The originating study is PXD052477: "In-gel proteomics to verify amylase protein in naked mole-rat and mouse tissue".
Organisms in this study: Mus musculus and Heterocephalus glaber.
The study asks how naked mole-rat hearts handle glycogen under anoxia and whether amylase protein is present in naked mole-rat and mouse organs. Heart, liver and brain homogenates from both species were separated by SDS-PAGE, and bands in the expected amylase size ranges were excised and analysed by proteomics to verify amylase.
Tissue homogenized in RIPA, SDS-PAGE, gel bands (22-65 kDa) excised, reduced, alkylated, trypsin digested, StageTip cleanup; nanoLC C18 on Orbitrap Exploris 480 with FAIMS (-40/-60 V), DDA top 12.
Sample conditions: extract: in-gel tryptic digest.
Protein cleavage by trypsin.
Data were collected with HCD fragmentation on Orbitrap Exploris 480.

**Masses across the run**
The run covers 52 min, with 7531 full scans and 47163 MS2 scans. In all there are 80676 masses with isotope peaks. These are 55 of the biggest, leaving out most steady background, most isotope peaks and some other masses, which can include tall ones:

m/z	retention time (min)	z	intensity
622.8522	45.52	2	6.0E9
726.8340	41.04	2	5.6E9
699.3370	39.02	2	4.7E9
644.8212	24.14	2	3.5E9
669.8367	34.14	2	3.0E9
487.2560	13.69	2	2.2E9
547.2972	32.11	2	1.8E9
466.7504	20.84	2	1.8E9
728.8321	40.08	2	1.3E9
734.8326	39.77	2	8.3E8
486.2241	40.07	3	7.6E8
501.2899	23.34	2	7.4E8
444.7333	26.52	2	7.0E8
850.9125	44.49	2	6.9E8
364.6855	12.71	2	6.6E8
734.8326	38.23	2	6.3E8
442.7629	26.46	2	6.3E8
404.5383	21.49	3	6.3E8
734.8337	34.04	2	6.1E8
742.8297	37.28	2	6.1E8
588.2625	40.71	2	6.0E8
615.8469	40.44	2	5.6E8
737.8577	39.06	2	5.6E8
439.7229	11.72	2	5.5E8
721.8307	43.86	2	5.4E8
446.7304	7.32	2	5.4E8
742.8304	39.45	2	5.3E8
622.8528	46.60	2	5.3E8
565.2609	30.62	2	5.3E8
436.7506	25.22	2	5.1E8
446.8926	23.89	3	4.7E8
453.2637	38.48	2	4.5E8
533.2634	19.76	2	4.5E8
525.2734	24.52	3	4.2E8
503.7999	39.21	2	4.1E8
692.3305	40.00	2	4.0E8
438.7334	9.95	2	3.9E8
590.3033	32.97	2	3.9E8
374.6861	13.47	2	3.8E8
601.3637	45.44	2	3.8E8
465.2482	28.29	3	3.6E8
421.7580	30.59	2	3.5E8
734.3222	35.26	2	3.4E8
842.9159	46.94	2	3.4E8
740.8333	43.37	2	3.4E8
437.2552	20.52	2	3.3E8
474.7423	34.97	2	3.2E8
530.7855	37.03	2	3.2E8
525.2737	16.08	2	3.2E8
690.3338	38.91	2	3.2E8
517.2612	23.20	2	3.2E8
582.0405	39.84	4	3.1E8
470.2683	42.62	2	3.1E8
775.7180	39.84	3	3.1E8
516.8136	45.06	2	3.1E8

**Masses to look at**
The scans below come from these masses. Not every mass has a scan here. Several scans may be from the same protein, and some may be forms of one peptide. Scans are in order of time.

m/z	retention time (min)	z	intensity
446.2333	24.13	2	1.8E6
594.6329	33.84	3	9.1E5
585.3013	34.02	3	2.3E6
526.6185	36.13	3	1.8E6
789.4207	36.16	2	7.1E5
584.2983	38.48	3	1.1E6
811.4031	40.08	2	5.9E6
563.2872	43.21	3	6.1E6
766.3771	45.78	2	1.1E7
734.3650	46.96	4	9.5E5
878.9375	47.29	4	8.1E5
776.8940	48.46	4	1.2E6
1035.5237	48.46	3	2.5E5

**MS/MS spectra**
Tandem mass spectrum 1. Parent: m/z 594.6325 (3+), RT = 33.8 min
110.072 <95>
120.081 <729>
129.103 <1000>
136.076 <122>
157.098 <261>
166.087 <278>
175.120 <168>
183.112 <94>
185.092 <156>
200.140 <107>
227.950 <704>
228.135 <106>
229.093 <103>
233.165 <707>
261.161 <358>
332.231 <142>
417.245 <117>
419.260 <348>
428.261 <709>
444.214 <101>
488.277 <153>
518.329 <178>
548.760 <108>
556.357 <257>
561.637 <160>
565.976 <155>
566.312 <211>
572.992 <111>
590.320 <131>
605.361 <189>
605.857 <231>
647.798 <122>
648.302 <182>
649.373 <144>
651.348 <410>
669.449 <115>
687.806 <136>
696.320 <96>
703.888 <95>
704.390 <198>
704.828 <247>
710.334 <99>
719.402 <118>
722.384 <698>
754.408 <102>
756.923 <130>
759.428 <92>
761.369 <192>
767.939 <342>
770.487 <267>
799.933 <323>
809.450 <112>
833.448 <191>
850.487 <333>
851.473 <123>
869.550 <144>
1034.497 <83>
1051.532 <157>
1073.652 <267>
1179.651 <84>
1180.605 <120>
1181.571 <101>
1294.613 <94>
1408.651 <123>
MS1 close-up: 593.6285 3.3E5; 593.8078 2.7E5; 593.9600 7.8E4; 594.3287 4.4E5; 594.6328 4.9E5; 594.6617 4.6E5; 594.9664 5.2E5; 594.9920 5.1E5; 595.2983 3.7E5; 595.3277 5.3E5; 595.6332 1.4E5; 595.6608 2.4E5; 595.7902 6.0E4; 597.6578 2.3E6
Sequence: IFINNEW(diox)NNSVSGKK (0.90)
From: aldehyde dehydrogenase (NAD(+)) (GW7_02633, G5BLW4, Heterocephalus glaber)
Assigned peaks:
120.081: imm F
129.103: y1-H2O+
233.165: a2+
261.161: b2+
332.231: y3+
419.260: y4+
488.277: b4+
518.329: y5+
605.361: y6+
647.798: y11++
648.302: y11++ 13C
696.320: y12-NH3++
704.828: y12++
719.402: y7+
761.369: y13++
833.448: y8+
1034.497: y9-NH3+
1051.532: y9+
1294.613: y11+
1408.651: y12+

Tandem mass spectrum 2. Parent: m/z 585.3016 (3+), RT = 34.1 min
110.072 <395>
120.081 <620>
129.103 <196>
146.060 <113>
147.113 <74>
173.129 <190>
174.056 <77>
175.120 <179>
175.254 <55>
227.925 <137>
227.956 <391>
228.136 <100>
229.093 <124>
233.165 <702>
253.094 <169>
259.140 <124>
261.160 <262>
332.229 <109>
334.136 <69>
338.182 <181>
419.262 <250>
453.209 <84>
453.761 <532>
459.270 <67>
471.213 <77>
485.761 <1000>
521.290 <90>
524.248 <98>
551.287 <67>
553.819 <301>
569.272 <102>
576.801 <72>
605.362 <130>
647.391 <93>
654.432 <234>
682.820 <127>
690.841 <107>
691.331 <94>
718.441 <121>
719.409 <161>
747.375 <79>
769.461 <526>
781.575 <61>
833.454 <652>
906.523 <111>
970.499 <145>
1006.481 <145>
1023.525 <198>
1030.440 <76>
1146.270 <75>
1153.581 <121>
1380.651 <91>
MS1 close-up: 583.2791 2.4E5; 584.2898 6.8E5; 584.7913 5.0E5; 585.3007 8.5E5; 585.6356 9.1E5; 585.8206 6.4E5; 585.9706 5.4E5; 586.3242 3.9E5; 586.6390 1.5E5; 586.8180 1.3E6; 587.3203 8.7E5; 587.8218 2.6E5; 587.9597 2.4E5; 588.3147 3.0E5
Relative to scan 1, this peptide measures about 27.99 Da lighter. Shared peaks include scan 1's b2+, y3+, y4+, y6+, y7+ and y8+. Shifted by that mass, divided by the ion's charge: scan 1's y9+ to 1023.525, y12+ to 1380.651, y12++ to 690.841, y13++ to 747.375.
Sequence: IFINNEW(kyn)NNSVSGKK (0.90)
From: aldehyde dehydrogenase (NAD(+)) (GW7_02633, G5BLW4, Heterocephalus glaber)
Assigned peaks:
120.081: imm F
129.103: y1-H2O+
147.113: y1+
233.165: a2+
261.160: b2+
332.229: y3+
419.262: y4+
605.362: y6+
690.841: y12++
719.409: y7+
747.375: y13++
833.454: y8+
1023.525: y9+
1380.651: y12+

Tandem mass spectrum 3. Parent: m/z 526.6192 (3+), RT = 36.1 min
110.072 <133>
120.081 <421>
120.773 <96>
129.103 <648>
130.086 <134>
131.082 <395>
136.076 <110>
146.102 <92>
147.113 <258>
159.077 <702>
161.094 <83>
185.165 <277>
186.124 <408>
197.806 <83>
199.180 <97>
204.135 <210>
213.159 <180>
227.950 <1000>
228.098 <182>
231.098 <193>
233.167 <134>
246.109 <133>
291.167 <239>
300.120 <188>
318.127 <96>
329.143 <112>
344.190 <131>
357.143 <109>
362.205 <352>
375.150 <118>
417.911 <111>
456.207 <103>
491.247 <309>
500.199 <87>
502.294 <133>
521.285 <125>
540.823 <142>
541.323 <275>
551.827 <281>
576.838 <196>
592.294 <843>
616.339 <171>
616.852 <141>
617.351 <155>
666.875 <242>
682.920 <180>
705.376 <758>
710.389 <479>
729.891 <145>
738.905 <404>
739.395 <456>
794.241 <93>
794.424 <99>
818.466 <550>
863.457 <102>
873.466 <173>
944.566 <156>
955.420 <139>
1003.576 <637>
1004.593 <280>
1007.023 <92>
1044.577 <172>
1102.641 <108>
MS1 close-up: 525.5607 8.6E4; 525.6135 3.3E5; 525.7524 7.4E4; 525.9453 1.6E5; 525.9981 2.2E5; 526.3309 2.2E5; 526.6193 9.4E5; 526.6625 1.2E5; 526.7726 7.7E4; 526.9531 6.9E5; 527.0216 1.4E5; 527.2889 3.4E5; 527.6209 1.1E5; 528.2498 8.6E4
Sequence: TGSTEVGKIITEASGK (0.99)
From: aldehyde dehydrogenase (NAD(+)) (GW7_02633, G5BLW4, Heterocephalus glaber)
Assigned peaks:
129.103: y1-H2O+
130.086: y1-NH3+
131.082: a2+
147.113: y1+
159.077: b2+
186.124: y2-H2O+
204.135: y2+
228.098: b3-H2O+
231.098: int TE
246.109: b3+
291.167: y3+
300.120: int STE-H2O
318.127: int STE
329.143: b4-H2O+
344.190: y4-H2O+
362.205: y4+
375.150: int GSTE
491.247: y5+
502.294: y10++
551.827: y11++
592.294: y6+
666.875: y13++
705.376: y7+
710.389: y14++
729.891: y15-H2O++
738.905: y15++
818.466: y8+
873.466: b9+
1003.576: y10+
1102.641: y11+

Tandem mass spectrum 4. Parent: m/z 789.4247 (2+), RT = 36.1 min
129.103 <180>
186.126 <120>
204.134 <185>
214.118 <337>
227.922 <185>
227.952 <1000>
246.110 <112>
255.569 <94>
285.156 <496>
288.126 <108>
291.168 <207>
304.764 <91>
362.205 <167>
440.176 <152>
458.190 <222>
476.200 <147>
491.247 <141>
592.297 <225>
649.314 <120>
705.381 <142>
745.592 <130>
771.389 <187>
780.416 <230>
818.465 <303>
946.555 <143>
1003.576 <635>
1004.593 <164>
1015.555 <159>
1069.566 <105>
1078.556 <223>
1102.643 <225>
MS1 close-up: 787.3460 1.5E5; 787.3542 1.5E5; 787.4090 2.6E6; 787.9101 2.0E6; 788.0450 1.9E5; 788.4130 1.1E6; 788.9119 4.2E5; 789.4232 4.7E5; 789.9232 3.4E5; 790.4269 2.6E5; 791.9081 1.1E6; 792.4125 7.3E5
The same neutral mass as scan 3, at another charge and at about the same time. Recurring here: that scan's y3+, y4+, y5+, y6+, y7+, y8+, y10+ and y11+.
Sequence: TGSTEVGKIITEASGK (0.99)
From: aldehyde dehydrogenase (NAD(+)) (GW7_02633, G5BLW4, Heterocephalus glaber)
Assigned peaks:
129.103: y1-H2O+
186.126: y2-H2O+
204.134: y2+
246.110: b3+
291.168: y3+
362.205: y4+
458.190: b5-H2O+
476.200: b5+
491.247: y5+
592.297: y6+
705.381: y7+
780.416: prec-H2O++
818.465: y8+
946.555: y9+
1003.576: y10+
1102.643: y11+

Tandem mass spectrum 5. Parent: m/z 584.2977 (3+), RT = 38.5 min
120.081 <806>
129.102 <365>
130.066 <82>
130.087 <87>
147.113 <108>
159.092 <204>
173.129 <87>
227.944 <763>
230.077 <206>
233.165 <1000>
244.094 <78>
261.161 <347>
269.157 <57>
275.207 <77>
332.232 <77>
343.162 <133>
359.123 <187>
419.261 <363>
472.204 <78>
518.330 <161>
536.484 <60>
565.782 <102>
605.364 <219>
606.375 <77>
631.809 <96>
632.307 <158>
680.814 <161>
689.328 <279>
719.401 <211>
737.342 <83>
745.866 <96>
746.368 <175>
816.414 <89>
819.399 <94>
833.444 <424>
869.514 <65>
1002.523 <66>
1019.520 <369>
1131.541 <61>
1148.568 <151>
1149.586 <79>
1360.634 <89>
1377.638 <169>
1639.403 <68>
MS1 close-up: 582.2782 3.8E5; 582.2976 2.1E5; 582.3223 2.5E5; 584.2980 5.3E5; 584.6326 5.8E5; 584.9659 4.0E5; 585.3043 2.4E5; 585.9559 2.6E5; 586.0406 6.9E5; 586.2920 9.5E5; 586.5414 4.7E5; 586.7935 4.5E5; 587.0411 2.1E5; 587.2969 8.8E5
Compared with scan 2, this peptide measures about 3.01 Da lighter. Recurring here: that scan's b2+, y1+, y3+, y4+, y6+, y7+ and y8+. Moved by the same mass, divided by the ion's charge: that scan's y12+ to 1377.638, y12++ to 689.328, y13++ to 745.866.
Sequence: IFIN(deam)NEWNNSVSGKK (0.65); IFINN(deam)EWNNSVSGKK (0.35)
From: aldehyde dehydrogenase (NAD(+)) (GW7_02633, G5BLW4, Heterocephalus glaber)
Assigned peaks (best match):
120.081: imm F
129.102: y1-H2O+
130.087: y1-NH3+
147.113: y1+
159.092: imm W
230.077: int N(deam)N
233.165: a2+
244.094: int NE
261.161: b2+
275.207: y2+
332.232: y3+
343.162: int IN(deam)N
419.261: y4+
472.204: int IN(deam)NE
518.330: y5+
565.782: y10-H2O++
605.364: y6+
631.809: y11++
680.814: y12-NH3++
689.328: y12++
719.401: y7+
737.342: y13-NH3++
745.866: y13++
816.414: y8-NH3+
819.399: y14++
833.444: y8+
1019.520: y9+
1131.541: y10-NH3+
1148.568: y10+
1360.634: y12-NH3+
1377.638: y12+

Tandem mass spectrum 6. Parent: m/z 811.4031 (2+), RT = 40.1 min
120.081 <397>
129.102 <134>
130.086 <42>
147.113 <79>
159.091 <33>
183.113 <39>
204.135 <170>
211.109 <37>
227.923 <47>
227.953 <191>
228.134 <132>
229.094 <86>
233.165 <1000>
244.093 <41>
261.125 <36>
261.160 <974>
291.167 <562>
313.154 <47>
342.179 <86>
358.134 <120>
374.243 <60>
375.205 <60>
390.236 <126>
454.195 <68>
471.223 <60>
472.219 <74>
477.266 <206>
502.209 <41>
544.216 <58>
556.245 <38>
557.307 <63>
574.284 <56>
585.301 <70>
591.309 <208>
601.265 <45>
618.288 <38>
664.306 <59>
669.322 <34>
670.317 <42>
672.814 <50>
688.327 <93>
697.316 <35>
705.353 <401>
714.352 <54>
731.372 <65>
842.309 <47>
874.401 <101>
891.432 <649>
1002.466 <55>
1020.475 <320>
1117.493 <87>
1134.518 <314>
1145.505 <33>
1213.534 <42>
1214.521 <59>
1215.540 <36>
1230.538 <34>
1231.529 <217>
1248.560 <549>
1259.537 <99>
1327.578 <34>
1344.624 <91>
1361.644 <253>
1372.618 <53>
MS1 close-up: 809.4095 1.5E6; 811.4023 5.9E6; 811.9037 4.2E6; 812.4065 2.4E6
Relative to scan 2, the neutral mass is about 132.09 Da lighter. Recurring here: scan 2's b2+ and y1+. Moved by the same mass: scan 2's y9+ to 891.432 (y8+ here), y12+ to 1248.560 (y11+ here).
Sequence: IFINNEWNNSVSGK (0.99)
From: aldehyde dehydrogenase (NAD(+)) (GW7_02633, G5BLW4, Heterocephalus glaber)
Assigned peaks:
120.081: imm F
129.102: y1-H2O+
130.086: y1-NH3+
147.113: y1+
159.091: imm W
204.135: y2+
228.134: int IN
229.094: int NN
233.165: a2+
244.093: int NE
261.160: b2+
291.167: y3+
342.179: int INN
358.134: int NNE
374.243: b3+
375.205: int FIN
390.236: y4+
471.223: int INNE
477.266: y5+
544.216: int NNEW
574.284: y6-NH3+
585.301: b5-NH3+
591.309: y6+
672.814: y12-NH3++
688.327: y7-NH3+
705.353: y7+
714.352: b6-NH3+
731.372: b6+
874.401: y8-NH3+
891.432: y8+
1002.466: y9-H2O+
1020.475: y9+
1117.493: y10-NH3+
1134.518: y10+
1215.540: b10-NH3+
1231.529: y11-NH3+
1248.560: y11+
1344.624: y12-NH3+
1361.644: y12+

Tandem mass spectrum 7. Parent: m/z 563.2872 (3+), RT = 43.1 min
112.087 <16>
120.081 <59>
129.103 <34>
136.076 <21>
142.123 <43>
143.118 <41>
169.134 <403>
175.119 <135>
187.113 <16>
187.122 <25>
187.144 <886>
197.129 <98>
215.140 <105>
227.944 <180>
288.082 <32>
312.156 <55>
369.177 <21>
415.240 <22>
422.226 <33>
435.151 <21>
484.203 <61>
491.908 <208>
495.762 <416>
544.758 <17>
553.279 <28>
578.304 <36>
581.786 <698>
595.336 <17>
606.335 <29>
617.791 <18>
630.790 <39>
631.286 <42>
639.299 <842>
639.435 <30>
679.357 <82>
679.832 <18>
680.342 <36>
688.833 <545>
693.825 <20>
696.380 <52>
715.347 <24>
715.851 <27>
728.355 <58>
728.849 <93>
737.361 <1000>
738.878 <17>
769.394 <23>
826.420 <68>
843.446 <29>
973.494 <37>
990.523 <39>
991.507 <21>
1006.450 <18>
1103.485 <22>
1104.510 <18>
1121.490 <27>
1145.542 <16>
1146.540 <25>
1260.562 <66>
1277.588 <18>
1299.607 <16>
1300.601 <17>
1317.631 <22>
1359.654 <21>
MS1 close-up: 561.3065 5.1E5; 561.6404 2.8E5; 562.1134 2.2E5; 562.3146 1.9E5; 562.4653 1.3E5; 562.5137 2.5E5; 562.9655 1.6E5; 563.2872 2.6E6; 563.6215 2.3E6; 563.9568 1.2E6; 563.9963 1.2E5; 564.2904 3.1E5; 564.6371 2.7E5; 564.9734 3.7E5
Sequence: TIPVDGDFFTYTRR (0.99)
From: aldehyde dehydrogenase (NAD(+)) (GW7_02633, G5BLW4, Heterocephalus glaber)
Assigned peaks:
112.087: imm R-NH3
120.081: imm F
136.076: imm Y
175.119: y1+
187.144: a2+
197.129: b2-H2O+
215.140: b2+
288.082: int DGD
312.156: int PVD
369.177: int PVDG
415.240: y3-NH3+
422.226: y6++
435.151: int DGDF
484.203: int PVDGD
491.908: y12+++
495.762: y7++
544.758: y8-NH3++
553.279: y8++
578.304: y4-NH3+
581.786: y9++
595.336: y4+
630.790: y10-NH3++
631.286: y10-NH3++ 13C
639.299: y10++
679.357: y5-NH3+
679.832: y11-H2O++
688.833: y11++
696.380: y5+
728.355: y12-H2O++
728.849: y12-NH3++
737.361: y12++
826.420: y6-NH3+
843.446: y6+
973.494: y7-NH3+
990.523: y7+
1145.542: y9-NH3+
1260.562: y10-NH3+
1277.588: y10+

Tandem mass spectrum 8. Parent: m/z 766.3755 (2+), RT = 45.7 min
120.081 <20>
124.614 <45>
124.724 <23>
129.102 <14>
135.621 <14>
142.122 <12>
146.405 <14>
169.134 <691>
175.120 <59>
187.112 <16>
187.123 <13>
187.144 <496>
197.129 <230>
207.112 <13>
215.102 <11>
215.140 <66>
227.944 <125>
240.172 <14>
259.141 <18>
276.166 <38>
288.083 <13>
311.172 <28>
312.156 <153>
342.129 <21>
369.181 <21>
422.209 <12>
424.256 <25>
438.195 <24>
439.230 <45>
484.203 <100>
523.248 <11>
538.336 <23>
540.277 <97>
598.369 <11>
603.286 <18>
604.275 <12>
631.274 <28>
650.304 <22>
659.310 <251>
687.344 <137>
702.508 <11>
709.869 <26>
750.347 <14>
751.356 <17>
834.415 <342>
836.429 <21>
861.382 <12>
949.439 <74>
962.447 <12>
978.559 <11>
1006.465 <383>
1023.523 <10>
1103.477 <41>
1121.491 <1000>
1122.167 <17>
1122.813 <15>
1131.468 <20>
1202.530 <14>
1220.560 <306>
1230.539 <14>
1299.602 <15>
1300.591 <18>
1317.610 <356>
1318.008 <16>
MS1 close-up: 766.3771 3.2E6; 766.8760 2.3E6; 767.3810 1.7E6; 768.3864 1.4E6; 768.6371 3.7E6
Compared with scan 7, this peptide measures about 156.10 Da lighter. The peaks in common include that scan's b2+ and y1+. Moved by the same mass: that scan's y4+ to 439.230 (y3+ here), y5+ to 540.277 (y4+ here), y6+ to 687.344 (y5+ here), y7+ to 834.415 (y6+ here), y10+ to 1121.491 (y9+ here).
Sequence: TIPVDGDFFTYTR (0.99)
From: aldehyde dehydrogenase (NAD(+)) (GW7_02633, G5BLW4, Heterocephalus glaber)
Assigned peaks:
120.081: imm F
175.120: y1+
187.144: a2+
197.129: b2-H2O+
215.102: int VD
215.140: b2+
259.141: y2-NH3+
276.166: y2+
288.083: int DGD
312.156: int PVD
439.230: y3+
484.203: int PVDGD
523.248: y4-NH3+
540.277: y4+
631.274: int PVDGDF
650.304: y11-H2O++
659.310: y11++
687.344: y5+
834.415: y6+
949.439: y7+
1006.465: y8+
1103.477: y9-H2O+
1121.491: y9+
1220.560: y10+
1299.602: y11-H2O+
1300.591: y11-NH3+
1317.610: y11+

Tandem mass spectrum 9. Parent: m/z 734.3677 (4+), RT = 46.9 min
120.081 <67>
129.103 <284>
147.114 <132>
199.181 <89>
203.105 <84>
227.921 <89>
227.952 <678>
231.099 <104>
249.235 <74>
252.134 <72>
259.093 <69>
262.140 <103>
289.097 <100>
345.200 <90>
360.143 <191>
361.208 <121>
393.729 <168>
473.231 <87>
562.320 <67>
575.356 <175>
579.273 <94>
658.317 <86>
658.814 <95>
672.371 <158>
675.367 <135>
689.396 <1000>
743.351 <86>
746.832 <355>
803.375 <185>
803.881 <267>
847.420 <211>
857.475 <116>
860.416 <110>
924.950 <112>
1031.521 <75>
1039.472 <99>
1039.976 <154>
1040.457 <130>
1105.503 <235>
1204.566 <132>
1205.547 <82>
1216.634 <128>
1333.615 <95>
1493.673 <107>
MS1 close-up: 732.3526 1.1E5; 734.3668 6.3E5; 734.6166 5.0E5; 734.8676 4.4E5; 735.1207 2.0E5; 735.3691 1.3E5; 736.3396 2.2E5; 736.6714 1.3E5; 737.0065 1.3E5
Sequence: KFSVINPATEEIIC(cam)QVEEGDKADVDK (0.99)
From: aldehyde dehydrogenase (NAD(+)) (GW7_02633, G5BLW4, Heterocephalus glaber)
Assigned peaks:
120.081: imm F
129.103: y1-H2O+
147.114: y1+
231.099: int TE
259.093: int EE
262.140: y2+
289.097: int C(cam)Q
345.200: b6++
361.208: y3+
393.729: b7++
575.356: b5+
672.371: b6-NH3+
675.367: y6+
689.396: b6+
746.832: y13++
803.375: y14++
803.881: y14++ 13C
847.420: y8+
857.475: b8+
1039.472: y18++
1039.976: y18++ 13C
1105.503: y10+
1204.566: y11+
1216.634: b11+

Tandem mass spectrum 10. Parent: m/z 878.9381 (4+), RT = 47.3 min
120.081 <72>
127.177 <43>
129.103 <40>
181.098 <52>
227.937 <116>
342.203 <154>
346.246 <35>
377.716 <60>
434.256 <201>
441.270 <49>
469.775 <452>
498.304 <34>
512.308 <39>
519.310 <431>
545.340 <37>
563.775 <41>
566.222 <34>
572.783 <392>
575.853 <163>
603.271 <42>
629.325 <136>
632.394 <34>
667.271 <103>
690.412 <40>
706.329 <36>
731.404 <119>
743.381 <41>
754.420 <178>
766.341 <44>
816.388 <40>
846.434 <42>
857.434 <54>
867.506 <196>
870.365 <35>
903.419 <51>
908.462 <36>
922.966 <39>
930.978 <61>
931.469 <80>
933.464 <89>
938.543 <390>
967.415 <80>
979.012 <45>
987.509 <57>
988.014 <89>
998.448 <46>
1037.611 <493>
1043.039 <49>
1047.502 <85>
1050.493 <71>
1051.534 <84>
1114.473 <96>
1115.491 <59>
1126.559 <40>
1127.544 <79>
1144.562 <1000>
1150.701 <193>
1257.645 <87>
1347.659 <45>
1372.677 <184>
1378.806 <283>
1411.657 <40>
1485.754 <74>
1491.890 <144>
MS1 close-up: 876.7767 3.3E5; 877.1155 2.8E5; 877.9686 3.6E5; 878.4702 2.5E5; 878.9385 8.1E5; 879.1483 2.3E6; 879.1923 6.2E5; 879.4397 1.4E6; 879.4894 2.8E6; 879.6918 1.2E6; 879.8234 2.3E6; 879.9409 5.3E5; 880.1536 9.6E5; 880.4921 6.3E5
Sequence: QGAKLELGGGPWGNKGYFIQPTVFSNVTDEM(ox)R (0.90)
From: aldehyde dehydrogenase (NAD(+)) (GW7_02633, G5BLW4, Heterocephalus glaber)
Assigned peaks:
120.081: imm F
498.304: b5+
566.222: y4+
603.271: y5-CH4SO+
667.271: y5+
706.329: y12++
766.341: y6+
816.388: y7-CH4SO+
857.434: b17++
903.419: y8-CH4SO+
930.978: b18++
967.415: y8+
979.012: b19-NH3++
987.509: b19++
988.014: b19++ 13C
1043.039: b20-NH3++
1051.534: b20++
1114.473: y9+
1347.659: b14-H2O+
1411.657: y12+

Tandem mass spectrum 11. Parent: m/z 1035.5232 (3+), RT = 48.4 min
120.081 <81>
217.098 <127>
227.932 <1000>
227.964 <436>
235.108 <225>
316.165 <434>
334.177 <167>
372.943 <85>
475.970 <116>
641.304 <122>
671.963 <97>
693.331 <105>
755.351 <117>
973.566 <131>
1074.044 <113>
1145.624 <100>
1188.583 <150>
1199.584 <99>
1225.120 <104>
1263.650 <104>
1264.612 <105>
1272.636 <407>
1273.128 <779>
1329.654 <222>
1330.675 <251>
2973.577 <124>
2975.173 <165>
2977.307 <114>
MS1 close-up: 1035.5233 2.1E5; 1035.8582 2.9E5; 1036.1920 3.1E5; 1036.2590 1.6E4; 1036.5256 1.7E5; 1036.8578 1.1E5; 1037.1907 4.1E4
Sequence: FSVINPATEEIIC(cam)QVEEGDKADVDKAVK (0.90)
From: aldehyde dehydrogenase (NAD(+)) (GW7_02633, G5BLW4, Heterocephalus glaber)
Assigned peaks:
120.081: imm F
217.098: b2-H2O+
235.108: b2+
316.165: b3-H2O+
334.177: b3+
973.566: y9+
1145.624: y11+
1188.583: y21++
1264.612: b23-NH3++
1272.636: y23++
1273.128: b23++
1329.654: y24++

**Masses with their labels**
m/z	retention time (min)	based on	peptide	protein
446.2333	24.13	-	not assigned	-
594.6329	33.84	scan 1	IFINNEW(diox)NNSVSGKK	aldehyde dehydrogenase (NAD(+)) (G5BLW4)
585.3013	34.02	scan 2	IFINNEW(kyn)NNSVSGKK	aldehyde dehydrogenase (NAD(+)) (G5BLW4)
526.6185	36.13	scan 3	TGSTEVGKIITEASGK	aldehyde dehydrogenase (NAD(+)) (G5BLW4)
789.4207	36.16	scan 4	TGSTEVGKIITEASGK	aldehyde dehydrogenase (NAD(+)) (G5BLW4)
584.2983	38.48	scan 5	IFIN(deam)NEWNNSVSGKK (site uncertain)	aldehyde dehydrogenase (NAD(+)) (G5BLW4)
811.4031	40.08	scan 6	IFINNEWNNSVSGK	aldehyde dehydrogenase (NAD(+)) (G5BLW4)
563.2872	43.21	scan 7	TIPVDGDFFTYTRR	aldehyde dehydrogenase (NAD(+)) (G5BLW4)
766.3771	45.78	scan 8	TIPVDGDFFTYTR	aldehyde dehydrogenase (NAD(+)) (G5BLW4)
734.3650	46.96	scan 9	KFSVINPATEEIIC(cam)QVEEGDKADVDK	aldehyde dehydrogenase (NAD(+)) (G5BLW4)
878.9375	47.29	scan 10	QGAKLELGGGPWGNKGYFIQPTVFSNVTDEM(ox)R	aldehyde dehydrogenase (NAD(+)) (G5BLW4)
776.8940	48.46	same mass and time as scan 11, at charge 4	FSVINPATEEIIC(cam)QVEEGDKADVDKAVK	aldehyde dehydrogenase (NAD(+)) (G5BLW4)
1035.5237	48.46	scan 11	FSVINPATEEIIC(cam)QVEEGDKADVDKAVK	aldehyde dehydrogenase (NAD(+)) (G5BLW4)

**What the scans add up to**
- Scans 1, 2, 3, 4, 5, 6, 7, 8, 9, 10 and 11: 8 peptides of aldehyde dehydrogenase (NAD(+)) (GW7_02633, G5BLW4, Heterocephalus glaber). These scans cover residues 2-44, 123-136, 224-239 and 343-374 of its 481 residues.